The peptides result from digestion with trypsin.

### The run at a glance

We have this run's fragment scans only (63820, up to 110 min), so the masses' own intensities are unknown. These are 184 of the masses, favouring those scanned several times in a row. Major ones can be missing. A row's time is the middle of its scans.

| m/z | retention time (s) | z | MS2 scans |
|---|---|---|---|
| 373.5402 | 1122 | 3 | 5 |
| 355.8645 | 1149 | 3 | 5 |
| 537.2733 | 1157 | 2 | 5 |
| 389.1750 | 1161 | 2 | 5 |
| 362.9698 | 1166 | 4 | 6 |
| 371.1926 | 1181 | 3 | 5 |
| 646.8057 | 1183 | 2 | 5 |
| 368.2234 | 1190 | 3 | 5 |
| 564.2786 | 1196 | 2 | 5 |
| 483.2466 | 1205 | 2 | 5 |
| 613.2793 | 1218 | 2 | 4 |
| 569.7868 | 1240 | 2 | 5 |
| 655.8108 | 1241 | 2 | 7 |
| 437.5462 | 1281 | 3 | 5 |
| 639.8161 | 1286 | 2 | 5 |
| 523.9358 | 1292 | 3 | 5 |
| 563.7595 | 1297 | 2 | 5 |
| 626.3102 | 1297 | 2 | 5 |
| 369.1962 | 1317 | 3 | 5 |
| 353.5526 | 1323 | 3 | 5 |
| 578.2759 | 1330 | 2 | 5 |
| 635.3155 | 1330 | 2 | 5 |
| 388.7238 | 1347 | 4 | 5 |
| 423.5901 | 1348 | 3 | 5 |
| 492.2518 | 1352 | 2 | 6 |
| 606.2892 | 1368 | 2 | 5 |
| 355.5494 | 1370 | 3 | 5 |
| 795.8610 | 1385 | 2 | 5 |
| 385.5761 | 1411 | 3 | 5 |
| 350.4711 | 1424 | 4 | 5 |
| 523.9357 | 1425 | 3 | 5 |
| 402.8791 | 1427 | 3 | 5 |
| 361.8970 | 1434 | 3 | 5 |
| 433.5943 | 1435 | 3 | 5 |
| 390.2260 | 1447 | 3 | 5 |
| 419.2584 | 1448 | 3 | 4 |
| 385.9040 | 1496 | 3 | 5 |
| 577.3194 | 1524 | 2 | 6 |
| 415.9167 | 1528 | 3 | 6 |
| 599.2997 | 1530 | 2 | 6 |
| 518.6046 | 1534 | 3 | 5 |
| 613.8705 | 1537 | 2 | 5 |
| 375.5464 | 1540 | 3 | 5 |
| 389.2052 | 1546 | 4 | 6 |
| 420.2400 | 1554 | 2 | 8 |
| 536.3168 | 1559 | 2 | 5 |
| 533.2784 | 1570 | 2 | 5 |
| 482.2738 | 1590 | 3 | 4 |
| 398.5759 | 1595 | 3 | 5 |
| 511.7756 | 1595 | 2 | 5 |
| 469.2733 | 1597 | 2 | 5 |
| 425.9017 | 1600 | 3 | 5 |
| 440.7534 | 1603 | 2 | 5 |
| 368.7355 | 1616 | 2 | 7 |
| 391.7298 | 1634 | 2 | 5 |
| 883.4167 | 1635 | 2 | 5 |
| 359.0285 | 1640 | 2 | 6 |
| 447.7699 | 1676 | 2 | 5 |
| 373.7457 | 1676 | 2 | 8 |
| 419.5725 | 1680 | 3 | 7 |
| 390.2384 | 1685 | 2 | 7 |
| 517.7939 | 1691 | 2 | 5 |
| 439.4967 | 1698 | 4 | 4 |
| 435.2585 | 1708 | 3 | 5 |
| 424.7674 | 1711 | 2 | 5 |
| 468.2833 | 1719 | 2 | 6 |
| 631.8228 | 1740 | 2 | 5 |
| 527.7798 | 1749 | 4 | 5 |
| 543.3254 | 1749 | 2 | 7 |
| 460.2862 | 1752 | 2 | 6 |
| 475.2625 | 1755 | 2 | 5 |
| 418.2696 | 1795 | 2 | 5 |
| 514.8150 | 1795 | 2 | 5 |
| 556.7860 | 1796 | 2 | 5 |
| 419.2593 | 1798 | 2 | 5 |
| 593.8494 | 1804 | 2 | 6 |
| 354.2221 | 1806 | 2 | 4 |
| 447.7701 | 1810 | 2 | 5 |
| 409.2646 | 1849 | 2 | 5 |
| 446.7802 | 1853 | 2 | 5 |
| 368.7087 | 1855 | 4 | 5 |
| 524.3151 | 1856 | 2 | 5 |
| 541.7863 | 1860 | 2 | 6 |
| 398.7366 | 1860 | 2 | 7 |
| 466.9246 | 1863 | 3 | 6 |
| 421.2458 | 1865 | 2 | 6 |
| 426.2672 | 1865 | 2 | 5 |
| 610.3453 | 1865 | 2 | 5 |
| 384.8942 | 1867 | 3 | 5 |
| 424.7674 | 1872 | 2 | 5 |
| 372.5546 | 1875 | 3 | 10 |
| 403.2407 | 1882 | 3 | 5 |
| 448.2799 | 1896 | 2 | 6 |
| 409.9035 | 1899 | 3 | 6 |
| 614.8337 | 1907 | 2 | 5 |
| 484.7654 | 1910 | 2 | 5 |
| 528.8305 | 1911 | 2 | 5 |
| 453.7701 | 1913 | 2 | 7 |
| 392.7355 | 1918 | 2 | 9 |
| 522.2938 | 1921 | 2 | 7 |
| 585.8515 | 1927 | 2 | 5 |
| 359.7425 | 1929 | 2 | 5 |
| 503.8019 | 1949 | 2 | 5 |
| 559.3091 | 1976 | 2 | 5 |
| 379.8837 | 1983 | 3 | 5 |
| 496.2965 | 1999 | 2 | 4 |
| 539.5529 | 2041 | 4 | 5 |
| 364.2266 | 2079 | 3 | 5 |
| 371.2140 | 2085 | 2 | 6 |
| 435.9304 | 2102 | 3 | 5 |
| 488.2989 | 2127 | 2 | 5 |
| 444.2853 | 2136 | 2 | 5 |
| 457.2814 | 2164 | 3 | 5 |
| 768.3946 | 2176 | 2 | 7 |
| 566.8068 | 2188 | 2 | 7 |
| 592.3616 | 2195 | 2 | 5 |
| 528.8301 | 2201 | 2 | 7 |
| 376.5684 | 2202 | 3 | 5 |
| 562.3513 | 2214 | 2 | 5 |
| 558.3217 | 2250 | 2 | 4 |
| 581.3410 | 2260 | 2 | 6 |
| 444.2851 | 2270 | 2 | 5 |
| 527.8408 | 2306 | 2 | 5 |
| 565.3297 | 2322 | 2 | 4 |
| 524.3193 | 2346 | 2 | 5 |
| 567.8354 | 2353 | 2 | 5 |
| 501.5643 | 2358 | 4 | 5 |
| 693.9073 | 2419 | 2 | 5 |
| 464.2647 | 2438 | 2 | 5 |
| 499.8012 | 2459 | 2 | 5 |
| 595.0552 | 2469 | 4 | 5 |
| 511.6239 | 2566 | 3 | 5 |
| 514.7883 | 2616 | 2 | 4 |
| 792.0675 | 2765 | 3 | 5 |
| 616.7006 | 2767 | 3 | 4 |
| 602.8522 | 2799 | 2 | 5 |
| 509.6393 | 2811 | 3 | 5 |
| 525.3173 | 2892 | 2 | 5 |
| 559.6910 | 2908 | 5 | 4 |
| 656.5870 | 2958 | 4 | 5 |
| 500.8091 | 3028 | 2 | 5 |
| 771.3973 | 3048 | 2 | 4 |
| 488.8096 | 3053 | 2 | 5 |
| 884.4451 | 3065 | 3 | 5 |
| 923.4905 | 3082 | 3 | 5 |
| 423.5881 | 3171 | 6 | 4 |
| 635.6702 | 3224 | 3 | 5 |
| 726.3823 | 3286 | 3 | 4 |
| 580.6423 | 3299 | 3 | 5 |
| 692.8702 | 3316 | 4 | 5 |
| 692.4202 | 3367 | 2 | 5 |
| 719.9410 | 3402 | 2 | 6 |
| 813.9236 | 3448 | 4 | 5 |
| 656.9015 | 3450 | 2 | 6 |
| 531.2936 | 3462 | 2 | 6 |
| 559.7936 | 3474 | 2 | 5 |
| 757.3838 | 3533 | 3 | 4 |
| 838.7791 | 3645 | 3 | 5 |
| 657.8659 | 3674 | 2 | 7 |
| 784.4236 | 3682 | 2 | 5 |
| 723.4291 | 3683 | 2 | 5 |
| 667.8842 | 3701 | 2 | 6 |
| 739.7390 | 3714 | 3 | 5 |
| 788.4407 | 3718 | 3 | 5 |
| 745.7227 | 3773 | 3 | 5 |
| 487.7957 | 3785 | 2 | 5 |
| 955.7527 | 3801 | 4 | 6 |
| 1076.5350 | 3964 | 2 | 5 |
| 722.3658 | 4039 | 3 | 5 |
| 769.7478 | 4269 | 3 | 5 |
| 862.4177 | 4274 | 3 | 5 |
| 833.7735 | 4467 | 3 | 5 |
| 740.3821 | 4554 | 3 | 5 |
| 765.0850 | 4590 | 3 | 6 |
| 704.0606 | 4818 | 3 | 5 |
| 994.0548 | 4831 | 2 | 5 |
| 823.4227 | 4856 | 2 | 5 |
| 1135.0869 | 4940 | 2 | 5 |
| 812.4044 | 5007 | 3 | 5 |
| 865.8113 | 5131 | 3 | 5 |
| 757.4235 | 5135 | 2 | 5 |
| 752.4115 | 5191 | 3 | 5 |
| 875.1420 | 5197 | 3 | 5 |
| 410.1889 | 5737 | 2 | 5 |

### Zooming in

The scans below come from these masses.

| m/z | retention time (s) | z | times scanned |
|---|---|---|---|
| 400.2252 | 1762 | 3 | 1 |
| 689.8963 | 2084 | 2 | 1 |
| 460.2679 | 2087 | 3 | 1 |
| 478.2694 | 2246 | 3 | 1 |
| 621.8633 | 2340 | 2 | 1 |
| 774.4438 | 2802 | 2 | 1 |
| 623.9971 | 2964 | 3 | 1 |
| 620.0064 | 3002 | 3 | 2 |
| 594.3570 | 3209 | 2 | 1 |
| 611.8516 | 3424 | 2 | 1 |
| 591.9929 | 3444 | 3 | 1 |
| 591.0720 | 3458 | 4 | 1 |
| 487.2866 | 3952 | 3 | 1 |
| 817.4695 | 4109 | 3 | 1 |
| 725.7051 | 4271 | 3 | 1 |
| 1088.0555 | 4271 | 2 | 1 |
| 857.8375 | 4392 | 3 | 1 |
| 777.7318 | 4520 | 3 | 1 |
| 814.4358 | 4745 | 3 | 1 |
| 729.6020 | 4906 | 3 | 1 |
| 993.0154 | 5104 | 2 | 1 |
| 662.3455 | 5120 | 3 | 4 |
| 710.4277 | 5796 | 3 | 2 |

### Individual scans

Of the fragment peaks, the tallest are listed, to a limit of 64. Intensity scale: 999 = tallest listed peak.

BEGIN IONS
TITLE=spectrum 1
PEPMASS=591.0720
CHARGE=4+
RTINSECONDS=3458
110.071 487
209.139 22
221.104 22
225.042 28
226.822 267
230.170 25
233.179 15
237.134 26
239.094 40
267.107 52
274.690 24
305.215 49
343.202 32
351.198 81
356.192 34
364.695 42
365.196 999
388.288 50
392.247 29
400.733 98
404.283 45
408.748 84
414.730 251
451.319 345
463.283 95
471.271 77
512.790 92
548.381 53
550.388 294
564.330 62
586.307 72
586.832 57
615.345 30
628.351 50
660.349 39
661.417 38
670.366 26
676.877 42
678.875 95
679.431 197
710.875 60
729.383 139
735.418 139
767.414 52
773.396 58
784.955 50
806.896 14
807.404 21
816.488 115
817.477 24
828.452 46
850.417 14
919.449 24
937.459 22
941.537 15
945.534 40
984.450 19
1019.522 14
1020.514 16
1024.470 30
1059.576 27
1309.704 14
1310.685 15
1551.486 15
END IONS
Possible sequences: {"[+304.2071]-SAEHVLTM[+15.9949]LNEHEVK[+304.2071]": 0.99}
Annotated peaks:
110.071: imm. H
209.139: int. HV-CO
237.134: int. HV
267.107: int. EH
305.215: cleaved tag
356.192: b4-H2O++
365.196: b4++
392.247: b1
408.748: y4++
414.730: b5++
451.319: y1
463.283: b2
471.271: b6++
512.790: b7-H2O++
550.388: y2
564.330: a3
586.307: b8-H2O++
586.832: y7++
628.351: y8-CH4SO++
660.349: y8++
661.417: y3-H2O
678.875: y9-CH4SO++
679.431: y3
710.875: y9++
729.383: b4
735.418: y10-CH4SO++
767.414: y10++
773.396: b11++
816.488: y4
828.452: b5
941.537: b6
945.534: y5
1059.576: y6

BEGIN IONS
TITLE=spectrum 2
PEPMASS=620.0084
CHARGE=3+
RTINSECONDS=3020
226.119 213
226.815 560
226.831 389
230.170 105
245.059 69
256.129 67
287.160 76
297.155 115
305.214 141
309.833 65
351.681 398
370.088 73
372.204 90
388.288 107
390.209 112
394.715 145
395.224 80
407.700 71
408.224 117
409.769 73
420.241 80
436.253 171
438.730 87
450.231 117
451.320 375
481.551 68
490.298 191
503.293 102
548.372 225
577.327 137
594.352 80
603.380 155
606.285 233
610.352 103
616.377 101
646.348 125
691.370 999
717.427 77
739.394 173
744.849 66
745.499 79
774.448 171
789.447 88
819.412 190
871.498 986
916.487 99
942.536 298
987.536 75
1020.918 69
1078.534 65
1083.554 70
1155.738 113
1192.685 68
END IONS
Possible sequences: {"[+304.2071]-NTGNPQAPGTLIGASR": 0.99}
Annotated peaks:
226.119: int. APG
256.129: int. PGT
297.155: int. PQA
305.214: cleaved tag
390.209: y4
436.253: y9++
503.293: y5
577.327: b3
616.377: y6
691.370: b4
717.427: y7
774.448: y8
871.498: y9
916.487: b6
942.536: y10

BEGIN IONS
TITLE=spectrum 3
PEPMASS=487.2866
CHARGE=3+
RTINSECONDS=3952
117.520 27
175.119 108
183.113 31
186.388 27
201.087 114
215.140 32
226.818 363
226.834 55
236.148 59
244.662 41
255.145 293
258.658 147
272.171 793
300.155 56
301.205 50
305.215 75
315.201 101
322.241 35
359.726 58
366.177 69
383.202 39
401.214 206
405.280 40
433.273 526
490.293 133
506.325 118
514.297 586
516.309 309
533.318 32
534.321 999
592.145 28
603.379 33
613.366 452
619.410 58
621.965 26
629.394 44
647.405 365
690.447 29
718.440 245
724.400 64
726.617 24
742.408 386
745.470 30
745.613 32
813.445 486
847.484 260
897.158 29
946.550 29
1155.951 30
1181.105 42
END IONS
Possible sequences: {"[+304.2071]-QTLAEVIEPR": 0.99}
Annotated peaks:
175.119: y1
201.087: int. AE
215.140: int. TL
255.145: y2-NH3
272.171: y2
300.155: int. AEV
305.215: cleaved tag
383.202: y3-H2O
401.214: y3
405.280: a1
433.273: b1
506.325: a2
514.297: y4
516.309: b2-H2O
534.321: b2
613.366: y5
619.410: a3
629.394: b3-H2O
647.405: b3
690.447: a4
718.440: b4
724.400: y6-H2O
742.408: y6
813.445: y7
847.484: b5
946.550: b6

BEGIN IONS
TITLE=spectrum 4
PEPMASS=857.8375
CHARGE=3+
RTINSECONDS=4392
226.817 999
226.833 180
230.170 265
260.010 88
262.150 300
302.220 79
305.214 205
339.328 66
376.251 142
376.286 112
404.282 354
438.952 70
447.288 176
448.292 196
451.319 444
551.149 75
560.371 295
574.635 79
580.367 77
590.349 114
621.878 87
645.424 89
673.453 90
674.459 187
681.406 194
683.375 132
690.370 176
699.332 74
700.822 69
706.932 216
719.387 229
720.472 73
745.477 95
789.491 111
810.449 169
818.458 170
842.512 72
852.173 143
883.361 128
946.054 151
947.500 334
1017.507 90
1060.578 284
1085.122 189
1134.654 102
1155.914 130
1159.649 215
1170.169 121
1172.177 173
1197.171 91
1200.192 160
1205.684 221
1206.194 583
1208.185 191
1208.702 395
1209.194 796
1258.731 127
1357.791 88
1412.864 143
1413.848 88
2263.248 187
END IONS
Possible sequences: {"[+304.2071]-VGEEVEIVGIK[+304.2071]ETQ[+0.9840]K[+304.2071]": 0.99}
Annotated peaks:
305.214: cleaved tag
376.286: a1
404.282: b1
451.319: y1
580.367: y2
590.349: b3
621.878: y5++
681.406: y3
706.932: y7++
719.387: b4
810.449: y4
818.458: b5
852.173: precursor-NH3+++
946.054: b12++
947.500: b6
1060.578: b7
1159.649: b8
1412.864: y7

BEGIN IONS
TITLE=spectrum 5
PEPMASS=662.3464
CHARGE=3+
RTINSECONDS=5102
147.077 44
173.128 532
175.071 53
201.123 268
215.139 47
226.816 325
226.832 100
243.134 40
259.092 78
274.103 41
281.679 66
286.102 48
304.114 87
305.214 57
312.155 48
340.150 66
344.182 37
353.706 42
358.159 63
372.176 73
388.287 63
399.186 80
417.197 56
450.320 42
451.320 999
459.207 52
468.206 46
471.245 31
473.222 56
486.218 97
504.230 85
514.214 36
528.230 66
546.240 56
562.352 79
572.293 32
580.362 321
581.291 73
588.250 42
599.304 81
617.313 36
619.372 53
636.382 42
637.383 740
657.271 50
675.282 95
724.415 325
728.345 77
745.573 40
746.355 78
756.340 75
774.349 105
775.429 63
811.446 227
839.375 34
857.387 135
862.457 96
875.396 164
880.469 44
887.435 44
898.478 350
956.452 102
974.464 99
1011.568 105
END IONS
Possible sequences: {"SLSDTLEEVLSSSGEK[+304.2071]": 0.99}
Annotated peaks:
147.077: int. SS-CO
173.128: a2
175.071: int. SS
201.123: b2
215.139: int. TL
243.134: int. LE
259.092: int. EE
274.103: int. SGE
281.679: y2-H2O++
286.102: int. SDT-H2O
304.114: int. SDT
305.214: cleaved tag
340.150: int. EEV-H2O
344.182: int. TLE
353.706: y4-H2O++
358.159: int. EEV
372.176: int. LEE
417.197: int. LSDT
451.320: y1
459.207: int. DTLE
471.245: int. LEEV
473.222: int. TLEE
486.218: b5-H2O
504.230: b5
562.352: y2-H2O
580.362: y2
599.304: b6-H2O
617.313: b6
619.372: y3-H2O
637.383: y3
724.415: y4
728.345: b7-H2O
746.355: b7
811.446: y5
857.387: b8-H2O
875.396: b8
880.469: y6-H2O
898.478: y6
956.452: b9-H2O
974.464: b9
1011.568: y7

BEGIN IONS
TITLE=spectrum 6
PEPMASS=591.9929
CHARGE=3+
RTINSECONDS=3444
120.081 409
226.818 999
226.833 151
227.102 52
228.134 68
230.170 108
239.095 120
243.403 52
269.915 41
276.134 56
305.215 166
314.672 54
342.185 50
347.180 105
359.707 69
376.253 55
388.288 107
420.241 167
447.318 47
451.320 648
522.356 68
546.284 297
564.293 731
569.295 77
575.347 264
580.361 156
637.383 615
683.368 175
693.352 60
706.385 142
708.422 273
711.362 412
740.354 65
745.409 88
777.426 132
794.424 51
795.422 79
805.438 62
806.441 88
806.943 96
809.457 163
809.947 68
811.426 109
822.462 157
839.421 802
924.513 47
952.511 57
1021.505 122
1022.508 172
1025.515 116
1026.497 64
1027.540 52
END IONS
Possible sequences: {"[+304.2071]-N[+0.9840]GSFQINAGEK[+304.2071]": 0.99}
Annotated peaks:
120.081: imm. F
228.134: int. IN
276.134: int. FQ
305.215: cleaved tag
420.241: b1
451.320: y1
546.284: b3-H2O
564.293: b3
580.361: y2
637.383: y3
683.368: a4
693.352: b4-H2O
708.422: y4
711.362: b4
805.438: y5-NH3
811.426: a5
822.462: y5
839.421: b5
924.513: a6
952.511: b6

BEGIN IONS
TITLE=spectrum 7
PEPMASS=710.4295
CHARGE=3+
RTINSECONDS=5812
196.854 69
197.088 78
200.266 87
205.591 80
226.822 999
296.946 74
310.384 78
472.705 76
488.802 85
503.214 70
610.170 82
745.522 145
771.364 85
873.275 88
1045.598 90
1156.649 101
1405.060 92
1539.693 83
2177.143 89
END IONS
Possible sequences: unknown

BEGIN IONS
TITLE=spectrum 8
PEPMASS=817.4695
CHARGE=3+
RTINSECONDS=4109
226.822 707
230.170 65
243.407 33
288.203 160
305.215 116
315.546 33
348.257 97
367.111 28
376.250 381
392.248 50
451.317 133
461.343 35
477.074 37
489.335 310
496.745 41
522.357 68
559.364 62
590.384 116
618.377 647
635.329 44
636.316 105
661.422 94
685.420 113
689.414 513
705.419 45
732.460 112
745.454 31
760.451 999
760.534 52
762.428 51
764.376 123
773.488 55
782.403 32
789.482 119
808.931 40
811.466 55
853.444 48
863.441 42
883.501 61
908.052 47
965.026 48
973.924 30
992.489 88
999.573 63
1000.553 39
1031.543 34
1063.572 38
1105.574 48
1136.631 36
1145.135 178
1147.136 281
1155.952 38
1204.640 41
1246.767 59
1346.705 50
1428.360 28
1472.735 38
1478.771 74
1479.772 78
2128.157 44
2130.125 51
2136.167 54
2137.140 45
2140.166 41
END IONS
Possible sequences: {"[+304.2071]-SEDQVELVEK[+304.2071]YAK[+304.2071]": 0.99}
Annotated peaks:
305.215: cleaved tag
392.248: b1
451.317: y1
522.357: y2
559.364: y4++
636.316: b3
685.420: y3
764.376: b4
811.466: precursor-H2O+++
863.441: b5
883.501: b10++
908.052: y10++
965.026: b11++
992.489: b6
1000.553: b12++
1105.574: b7
1204.640: b8
1246.767: y5

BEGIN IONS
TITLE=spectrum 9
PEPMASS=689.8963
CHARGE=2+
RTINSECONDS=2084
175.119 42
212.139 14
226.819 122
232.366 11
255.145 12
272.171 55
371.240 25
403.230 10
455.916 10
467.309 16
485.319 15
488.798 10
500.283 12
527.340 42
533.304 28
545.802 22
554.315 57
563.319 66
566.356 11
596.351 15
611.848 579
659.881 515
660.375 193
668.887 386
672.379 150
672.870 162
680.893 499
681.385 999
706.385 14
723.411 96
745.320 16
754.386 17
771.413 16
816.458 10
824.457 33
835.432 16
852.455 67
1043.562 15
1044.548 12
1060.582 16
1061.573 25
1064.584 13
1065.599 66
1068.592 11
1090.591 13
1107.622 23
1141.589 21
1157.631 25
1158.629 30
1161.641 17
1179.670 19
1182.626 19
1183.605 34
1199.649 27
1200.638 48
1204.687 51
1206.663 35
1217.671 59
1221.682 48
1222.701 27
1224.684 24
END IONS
Possible sequences: {"[+304.2071]-FRDEVRPR": 0.95}
Annotated peaks:
175.119: y1
255.145: y2-NH3
272.171: y2
527.340: y4
545.802: b6-NH3++
554.315: b6++
680.893: precursor-H2O++
681.385: precursor-NH3++
706.385: b3-NH3
723.411: b3
754.386: y6-NH3
771.413: y6
824.457: a4
835.432: b4-NH3
852.455: b4
1090.591: b6-NH3
1107.622: b6
1204.687: b7

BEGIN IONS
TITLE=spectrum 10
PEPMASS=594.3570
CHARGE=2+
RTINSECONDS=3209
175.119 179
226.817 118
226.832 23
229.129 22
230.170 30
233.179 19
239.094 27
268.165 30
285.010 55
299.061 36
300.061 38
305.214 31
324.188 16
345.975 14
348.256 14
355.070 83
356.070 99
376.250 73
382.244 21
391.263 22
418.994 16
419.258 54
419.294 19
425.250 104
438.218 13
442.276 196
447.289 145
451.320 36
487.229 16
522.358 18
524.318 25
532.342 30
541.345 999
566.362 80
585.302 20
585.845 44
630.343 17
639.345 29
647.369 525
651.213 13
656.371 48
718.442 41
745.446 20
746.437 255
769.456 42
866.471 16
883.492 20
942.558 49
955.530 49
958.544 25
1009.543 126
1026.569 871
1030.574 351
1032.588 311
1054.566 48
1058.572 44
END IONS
Possible sequences: {"[+304.2071]-NLDVPVAR": 0.99}
Annotated peaks:
175.119: y1
229.129: y2-NH3
268.165: int. PVA
305.214: cleaved tag
391.263: a1
419.258: b1
425.250: y4-NH3
442.276: y4
524.318: y5-NH3
532.342: b2
541.345: y5
585.845: precursor-NH3++
630.343: b3-NH3
639.345: y6-NH3
647.369: b3
656.371: y6
718.442: a4
746.437: b4
769.456: y7
942.558: b6

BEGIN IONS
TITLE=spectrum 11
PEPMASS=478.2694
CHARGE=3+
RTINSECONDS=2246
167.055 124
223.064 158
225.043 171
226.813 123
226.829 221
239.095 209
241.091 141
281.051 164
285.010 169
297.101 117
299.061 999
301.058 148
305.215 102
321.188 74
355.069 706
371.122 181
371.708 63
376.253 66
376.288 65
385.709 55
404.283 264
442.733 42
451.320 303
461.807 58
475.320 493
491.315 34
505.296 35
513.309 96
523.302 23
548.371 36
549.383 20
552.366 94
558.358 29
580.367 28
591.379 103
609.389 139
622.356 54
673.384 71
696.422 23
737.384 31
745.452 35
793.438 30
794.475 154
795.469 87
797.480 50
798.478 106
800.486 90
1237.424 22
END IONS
Possible sequences: {"[+304.2071]-VAM[+15.9949]DSGTK[+304.2071]": 0.99}
Annotated peaks:
305.215: cleaved tag
376.288: a1
404.283: b1
451.320: y1
475.320: b2
552.366: y2
558.358: b3-CH4SO
591.379: y3-H2O
609.389: y3
622.356: b3
673.384: b4-CH4SO
696.422: y4
737.384: b4
793.438: y5-H2O

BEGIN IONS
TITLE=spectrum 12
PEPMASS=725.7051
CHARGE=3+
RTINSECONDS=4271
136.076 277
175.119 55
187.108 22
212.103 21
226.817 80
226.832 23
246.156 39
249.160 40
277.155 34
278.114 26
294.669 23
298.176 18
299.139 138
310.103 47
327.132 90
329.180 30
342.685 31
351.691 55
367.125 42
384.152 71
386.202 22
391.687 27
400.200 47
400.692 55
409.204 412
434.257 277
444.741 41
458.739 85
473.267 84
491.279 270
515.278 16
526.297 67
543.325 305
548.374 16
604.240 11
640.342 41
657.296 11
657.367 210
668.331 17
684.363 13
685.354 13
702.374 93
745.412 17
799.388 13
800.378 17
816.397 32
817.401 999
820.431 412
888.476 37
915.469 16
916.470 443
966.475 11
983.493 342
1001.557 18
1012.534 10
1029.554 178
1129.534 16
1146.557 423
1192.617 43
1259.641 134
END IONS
Possible sequences: {"[+304.2071]-EGPNDVIYYYNPSIAR": 0.99}
Annotated peaks:
136.076: imm. Y
175.119: y1
212.103: int. PN
246.156: y2
249.160: int. IY-CO
277.155: int. IY
278.114: int. YN
298.176: int. PSI
299.139: int. YY-CO
327.132: int. YY
384.152: int. GPND
434.257: b1
473.267: b2-H2O
491.279: b2
526.297: y5-NH3
543.325: y5
604.240: int. YYYN
640.342: y6-NH3
657.367: y6
684.363: b4-H2O
685.354: b4-NH3
702.374: b4
799.388: b5-H2O
800.378: b5-NH3
817.401: b5
820.431: y7
888.476: a6
916.470: b6
966.475: y8-NH3
983.493: y8
1001.557: a7
1012.534: b7-NH3
1029.554: b7
1129.534: y9-NH3
1146.557: y9
1192.617: b8
1259.641: y10

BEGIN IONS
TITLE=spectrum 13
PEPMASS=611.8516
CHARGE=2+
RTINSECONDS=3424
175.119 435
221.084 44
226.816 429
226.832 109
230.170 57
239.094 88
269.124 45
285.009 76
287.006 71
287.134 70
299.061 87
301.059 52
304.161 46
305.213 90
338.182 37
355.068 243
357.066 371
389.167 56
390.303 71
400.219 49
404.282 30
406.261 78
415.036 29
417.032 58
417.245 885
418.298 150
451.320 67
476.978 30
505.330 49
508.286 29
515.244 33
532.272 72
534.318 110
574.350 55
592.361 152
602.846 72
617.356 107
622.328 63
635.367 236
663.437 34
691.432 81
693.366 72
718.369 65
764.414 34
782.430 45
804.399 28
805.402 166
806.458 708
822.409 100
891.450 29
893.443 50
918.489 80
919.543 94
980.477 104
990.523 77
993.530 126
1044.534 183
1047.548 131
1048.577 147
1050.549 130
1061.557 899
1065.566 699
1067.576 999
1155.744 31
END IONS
Possible sequences: {"[+304.2071]-LSSVDLER": 0.99}
Annotated peaks:
175.119: y1
287.134: y2-NH3
304.161: y2
305.213: cleaved tag
389.167: int. SSVD
390.303: a1
400.219: y3-NH3
417.245: y3
418.298: b1
505.330: b2
515.244: y4-NH3
532.272: y4
574.350: b3-H2O
592.361: b3
602.846: precursor-H2O++
663.437: a4
691.432: b4
718.369: y6
805.402: y7
806.458: b5
919.543: b6
1048.577: b7
Apparently also in the isolation window: [+304.2071]-TQTFASAEANAVYR [z=3] - y2 338.182, y4 508.286, b2 534.318, y5 622.328, b3 635.367, y6 693.366, b4 782.430, y7 822.409, y8 893.443, y9 980.477

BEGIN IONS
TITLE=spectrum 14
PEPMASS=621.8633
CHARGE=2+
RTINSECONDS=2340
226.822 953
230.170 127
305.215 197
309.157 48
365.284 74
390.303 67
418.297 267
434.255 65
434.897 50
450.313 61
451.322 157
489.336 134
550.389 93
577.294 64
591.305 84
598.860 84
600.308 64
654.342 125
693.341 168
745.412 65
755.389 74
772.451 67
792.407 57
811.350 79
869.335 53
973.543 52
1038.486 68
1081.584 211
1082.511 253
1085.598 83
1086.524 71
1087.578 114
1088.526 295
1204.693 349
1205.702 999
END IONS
Possible sequences: {"[+42.0106]-M[+15.9949]SFLRVK[+304.2071]": 0.30}
Annotated peaks:
305.215: cleaved tag
451.322: y1
550.389: y2
693.341: b5
792.407: b6

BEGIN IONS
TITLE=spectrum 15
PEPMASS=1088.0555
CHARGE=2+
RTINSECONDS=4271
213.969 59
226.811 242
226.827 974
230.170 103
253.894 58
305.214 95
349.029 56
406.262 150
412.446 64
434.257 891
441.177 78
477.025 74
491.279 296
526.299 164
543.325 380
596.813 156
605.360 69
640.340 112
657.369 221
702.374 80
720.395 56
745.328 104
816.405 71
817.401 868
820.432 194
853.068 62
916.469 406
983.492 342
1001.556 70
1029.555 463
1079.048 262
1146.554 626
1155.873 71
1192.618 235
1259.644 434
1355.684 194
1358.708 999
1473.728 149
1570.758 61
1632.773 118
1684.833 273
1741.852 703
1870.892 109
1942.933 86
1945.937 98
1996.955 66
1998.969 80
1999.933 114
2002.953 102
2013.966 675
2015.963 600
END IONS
Same neutral mass as scan 12, in a different charge state and at about the same time. The peaks in common include scan 12's b7, b8, y5, y6, y7, y8, y9 and y10.
Possible sequences: {"[+304.2071]-EGPNDVIYYYNPSIAR": 0.99}
Annotated peaks:
305.214: cleaved tag
406.262: a1
434.257: b1
441.177: int. YYN
491.279: b2
526.299: y5-NH3
543.325: y5
640.340: y6-NH3
657.369: y6
702.374: b4
817.401: b5
820.432: y7
916.469: b6
983.492: y8
1001.556: a7
1029.555: b7
1079.048: precursor-H2O++
1146.554: y9
1192.618: b8
1259.644: y10
1355.684: b9
1358.708: y11
1473.728: y12
1570.758: y13-NH3
1632.773: b11
1684.833: y14
1741.852: y15

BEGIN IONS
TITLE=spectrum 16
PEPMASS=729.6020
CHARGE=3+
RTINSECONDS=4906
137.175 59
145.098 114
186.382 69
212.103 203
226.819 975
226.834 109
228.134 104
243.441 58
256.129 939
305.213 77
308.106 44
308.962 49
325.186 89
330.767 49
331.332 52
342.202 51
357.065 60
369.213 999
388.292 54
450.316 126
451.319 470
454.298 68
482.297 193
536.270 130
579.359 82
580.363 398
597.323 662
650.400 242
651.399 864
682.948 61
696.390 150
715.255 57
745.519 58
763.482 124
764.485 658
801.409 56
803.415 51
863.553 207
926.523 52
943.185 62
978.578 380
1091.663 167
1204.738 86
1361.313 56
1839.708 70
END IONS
Possible sequences: unidentified

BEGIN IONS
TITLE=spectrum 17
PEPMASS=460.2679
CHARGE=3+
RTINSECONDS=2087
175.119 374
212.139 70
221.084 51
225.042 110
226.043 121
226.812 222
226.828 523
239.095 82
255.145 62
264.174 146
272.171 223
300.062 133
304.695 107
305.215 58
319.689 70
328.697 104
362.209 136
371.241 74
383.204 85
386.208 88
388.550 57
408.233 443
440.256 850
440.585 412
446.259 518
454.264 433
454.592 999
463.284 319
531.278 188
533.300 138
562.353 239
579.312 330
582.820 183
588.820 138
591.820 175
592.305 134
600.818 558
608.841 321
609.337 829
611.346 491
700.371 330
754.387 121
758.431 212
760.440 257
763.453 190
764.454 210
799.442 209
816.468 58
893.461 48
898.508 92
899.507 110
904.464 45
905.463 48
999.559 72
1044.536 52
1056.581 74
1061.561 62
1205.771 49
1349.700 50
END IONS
Possible sequences: {"[+304.2071]-FRDEVRPR": 0.95}
Annotated peaks:
175.119: y1
255.145: y2-NH3
264.174: y4++
272.171: y2
304.695: b2++
305.215: cleaved tag
319.689: y5-H2O++
328.697: y5++
362.209: b3++
386.208: y6++
454.264: precursor-H2O+++
454.592: precursor-NH3+++
754.387: y6-NH3

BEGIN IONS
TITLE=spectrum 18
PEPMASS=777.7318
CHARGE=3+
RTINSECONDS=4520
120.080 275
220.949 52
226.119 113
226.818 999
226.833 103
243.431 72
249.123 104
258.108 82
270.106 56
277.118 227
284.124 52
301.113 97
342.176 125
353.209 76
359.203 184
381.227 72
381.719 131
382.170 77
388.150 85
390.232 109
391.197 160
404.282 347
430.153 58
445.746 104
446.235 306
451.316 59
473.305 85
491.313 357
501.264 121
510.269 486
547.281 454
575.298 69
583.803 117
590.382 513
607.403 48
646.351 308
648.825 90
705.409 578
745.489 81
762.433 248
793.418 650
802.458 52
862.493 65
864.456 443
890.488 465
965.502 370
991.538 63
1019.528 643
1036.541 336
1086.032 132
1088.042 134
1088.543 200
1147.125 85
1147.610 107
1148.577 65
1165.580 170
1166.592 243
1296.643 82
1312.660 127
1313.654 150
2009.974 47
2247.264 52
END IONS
Possible sequences: {"[+304.2071]-VSVDGQEFEATAFVTSPSR": 0.99}
Annotated peaks:
120.080: imm. F
249.123: int. EF-CO
258.108: int. QE
277.118: int. EF
301.113: int. DGQ
342.176: y3-NH3
359.203: y3
391.197: int. ATAF
404.282: b1
430.153: int. DGQE
446.235: y4
473.305: b2-H2O
491.313: b2
547.281: y5
590.382: b3
646.351: y6
705.409: b4
762.433: b5
793.418: y7
862.493: a6
864.456: y8
890.488: b6
965.502: y9
991.538: a7
1019.528: b7
1036.541: y10
1165.580: y11
1166.592: b8
1312.660: y12
1313.654: y12 isotope

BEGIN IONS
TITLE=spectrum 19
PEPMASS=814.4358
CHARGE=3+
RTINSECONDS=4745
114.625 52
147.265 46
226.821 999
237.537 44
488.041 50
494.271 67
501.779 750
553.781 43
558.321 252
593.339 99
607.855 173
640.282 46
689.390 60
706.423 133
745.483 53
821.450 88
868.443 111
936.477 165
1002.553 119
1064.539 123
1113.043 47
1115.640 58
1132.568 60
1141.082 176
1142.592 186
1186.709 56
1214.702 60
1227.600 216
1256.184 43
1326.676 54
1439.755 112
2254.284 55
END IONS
Possible sequences: {"[+304.2071]-REIPSDIVYQDDLVTAFR": 0.99}
Annotated peaks:
494.271: y4
501.779: b6++
558.321: b7++
593.339: y5
607.855: b8++
689.390: b9++
706.423: y6
821.450: y7
868.443: b12++
936.477: y8
1002.553: b6
1064.539: y9
1115.640: b7
1186.709: a8
1214.702: b8
1227.600: y10
1326.676: y11
1439.755: y12

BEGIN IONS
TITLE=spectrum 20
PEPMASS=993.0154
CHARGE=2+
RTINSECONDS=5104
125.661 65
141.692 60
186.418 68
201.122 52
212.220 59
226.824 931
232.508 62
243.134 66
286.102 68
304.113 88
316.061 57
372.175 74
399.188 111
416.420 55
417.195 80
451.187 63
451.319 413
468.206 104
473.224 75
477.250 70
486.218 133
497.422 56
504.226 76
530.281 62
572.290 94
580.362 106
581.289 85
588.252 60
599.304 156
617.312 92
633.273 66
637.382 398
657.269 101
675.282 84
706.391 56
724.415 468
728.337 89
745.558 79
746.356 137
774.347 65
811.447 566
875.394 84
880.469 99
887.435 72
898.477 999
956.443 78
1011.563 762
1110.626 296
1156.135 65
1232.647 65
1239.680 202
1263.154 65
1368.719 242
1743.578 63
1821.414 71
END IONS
Same neutral mass as scan 5, in a different charge state and at about the same time. Shared peaks include scan 5's b8, y1, y2, y3, y4, y5, y6 and y7.
Possible sequences: {"SLSDTLEEVLSSSGEK[+304.2071]": 0.99}
Annotated peaks:
201.122: b2
243.134: int. LE
286.102: int. SDT-H2O
304.113: int. SDT
372.175: int. LEE
417.195: int. LSDT
451.319: y1
473.224: int. TLEE
486.218: b5-H2O
504.226: b5
580.362: y2
599.304: b6-H2O
617.312: b6
637.382: y3
724.415: y4
746.356: b7
811.447: y5
875.394: b8
880.469: y6-H2O
898.477: y6
1011.563: y7
1110.626: y8
1239.680: y9
1368.719: y10

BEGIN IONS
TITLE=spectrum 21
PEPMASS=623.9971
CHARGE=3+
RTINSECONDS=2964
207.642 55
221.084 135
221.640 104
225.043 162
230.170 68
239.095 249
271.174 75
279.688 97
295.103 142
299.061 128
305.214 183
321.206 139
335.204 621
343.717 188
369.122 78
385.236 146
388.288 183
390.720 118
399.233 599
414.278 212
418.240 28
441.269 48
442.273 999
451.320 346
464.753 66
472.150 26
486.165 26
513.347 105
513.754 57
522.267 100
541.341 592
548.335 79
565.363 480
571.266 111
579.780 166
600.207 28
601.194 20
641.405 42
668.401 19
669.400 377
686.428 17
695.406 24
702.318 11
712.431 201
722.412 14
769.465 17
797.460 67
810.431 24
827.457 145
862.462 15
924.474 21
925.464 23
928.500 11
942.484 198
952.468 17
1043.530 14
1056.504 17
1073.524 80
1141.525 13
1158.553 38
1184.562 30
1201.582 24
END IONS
Possible sequences: {"[+304.2071]-HVQQMDDFNK[+304.2071]": 0.99}
Annotated peaks:
221.640: b1++
271.174: b2++
305.214: cleaved tag
335.204: b3++
390.720: b4-NH3++
399.233: b4++
414.278: a1
442.273: b1
451.320: y1
464.753: b5++
513.347: a2
513.754: b6-NH3++
522.267: b6++
541.341: b2
548.335: y2-NH3
565.363: y2
571.266: b7-NH3++
579.780: b7++
641.405: a3
669.400: b3
695.406: y3-NH3
712.431: y3
769.465: a4
797.460: b4
810.431: y4-NH3
827.457: y4
924.474: y5-H2O
925.464: y5-NH3
928.500: b5
942.484: y5
1043.530: b6
1056.504: y6-NH3
1073.524: y6
1141.525: b7-NH3
1158.553: b7
1184.562: y7-NH3
1201.582: y7

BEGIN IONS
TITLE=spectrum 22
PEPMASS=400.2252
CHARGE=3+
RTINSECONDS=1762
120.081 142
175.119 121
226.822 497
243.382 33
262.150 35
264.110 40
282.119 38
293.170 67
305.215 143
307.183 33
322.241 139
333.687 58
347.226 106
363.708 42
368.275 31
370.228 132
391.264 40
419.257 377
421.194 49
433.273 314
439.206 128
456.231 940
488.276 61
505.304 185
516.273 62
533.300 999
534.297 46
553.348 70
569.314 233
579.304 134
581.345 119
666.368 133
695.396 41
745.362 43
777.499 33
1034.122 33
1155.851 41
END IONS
Possible sequences: {"[+304.2071]-NNPLGHSR": 0.99}
Annotated peaks:
175.119: y1
262.150: y2
264.110: int. GHS-H2O
282.119: int. GHS
305.215: cleaved tag
333.687: y6++
391.264: a1
419.257: b1
439.206: y4-NH3
456.231: y4
505.304: a2
516.273: b2-NH3
533.300: b2
569.314: y5
666.368: y6

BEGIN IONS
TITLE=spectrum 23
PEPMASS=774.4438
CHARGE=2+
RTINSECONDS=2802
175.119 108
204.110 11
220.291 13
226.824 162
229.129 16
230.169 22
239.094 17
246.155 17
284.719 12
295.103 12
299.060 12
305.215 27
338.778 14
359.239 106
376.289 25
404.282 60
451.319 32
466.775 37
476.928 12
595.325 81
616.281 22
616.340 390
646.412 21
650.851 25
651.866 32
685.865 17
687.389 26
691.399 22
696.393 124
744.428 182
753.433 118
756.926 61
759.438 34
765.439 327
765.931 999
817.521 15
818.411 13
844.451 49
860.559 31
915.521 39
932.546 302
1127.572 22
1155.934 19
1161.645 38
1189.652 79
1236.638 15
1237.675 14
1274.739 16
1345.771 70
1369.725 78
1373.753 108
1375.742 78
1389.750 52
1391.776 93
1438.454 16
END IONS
Possible sequences: {"[+304.2071]-VSGRLDGAEIAR": 0.99}
Annotated peaks:
175.119: y1
229.129: y2-NH3
246.155: y2
305.215: cleaved tag
359.239: y3
376.289: a1
404.282: b1
466.775: b6++
595.325: b9++
616.340: y6
651.866: b10++
687.389: b11++
765.439: precursor-H2O++
765.931: precursor-NH3++
817.521: b5
844.451: y8
915.521: b6-NH3
932.546: b6
1127.572: y11-NH3
1161.645: a9
1189.652: b9
1345.771: a11
1373.753: b11

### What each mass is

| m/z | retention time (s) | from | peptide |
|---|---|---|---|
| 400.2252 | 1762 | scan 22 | [+304.2071]-NNPLGHSR |
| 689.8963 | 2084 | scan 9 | [+304.2071]-FRDEVRPR |
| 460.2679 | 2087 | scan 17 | [+304.2071]-FRDEVRPR |
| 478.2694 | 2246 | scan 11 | [+304.2071]-VAM[+15.9949]DSGTK[+304.2071] |
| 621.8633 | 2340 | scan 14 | [+42.0106]-M[+15.9949]SFLRVK[+304.2071] (only a guess) |
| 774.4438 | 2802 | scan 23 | [+304.2071]-VSGRLDGAEIAR |
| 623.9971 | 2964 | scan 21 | [+304.2071]-HVQQMDDFNK[+304.2071] |
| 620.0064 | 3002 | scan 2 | [+304.2071]-NTGNPQAPGTLIGASR |
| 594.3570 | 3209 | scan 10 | [+304.2071]-NLDVPVAR |
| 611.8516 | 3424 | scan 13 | [+304.2071]-LSSVDLER |
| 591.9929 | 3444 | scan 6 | [+304.2071]-N[+0.9840]GSFQINAGEK[+304.2071] |
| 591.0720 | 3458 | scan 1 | [+304.2071]-SAEHVLTM[+15.9949]LNEHEVK[+304.2071] |
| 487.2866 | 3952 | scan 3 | [+304.2071]-QTLAEVIEPR |
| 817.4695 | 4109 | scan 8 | [+304.2071]-SEDQVELVEK[+304.2071]YAK[+304.2071] |
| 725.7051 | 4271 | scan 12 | [+304.2071]-EGPNDVIYYYNPSIAR |
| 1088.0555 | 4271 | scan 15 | [+304.2071]-EGPNDVIYYYNPSIAR |
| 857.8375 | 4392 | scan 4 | [+304.2071]-VGEEVEIVGIK[+304.2071]ETQ[+0.9840]K[+304.2071] |
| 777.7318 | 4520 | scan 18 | [+304.2071]-VSVDGQEFEATAFVTSPSR |
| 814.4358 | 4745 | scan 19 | [+304.2071]-REIPSDIVYQDDLVTAFR |
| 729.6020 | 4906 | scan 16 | not assigned |
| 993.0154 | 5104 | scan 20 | SLSDTLEEVLSSSGEK[+304.2071] |
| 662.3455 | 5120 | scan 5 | SLSDTLEEVLSSSGEK[+304.2071] |
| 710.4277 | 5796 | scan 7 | not assigned |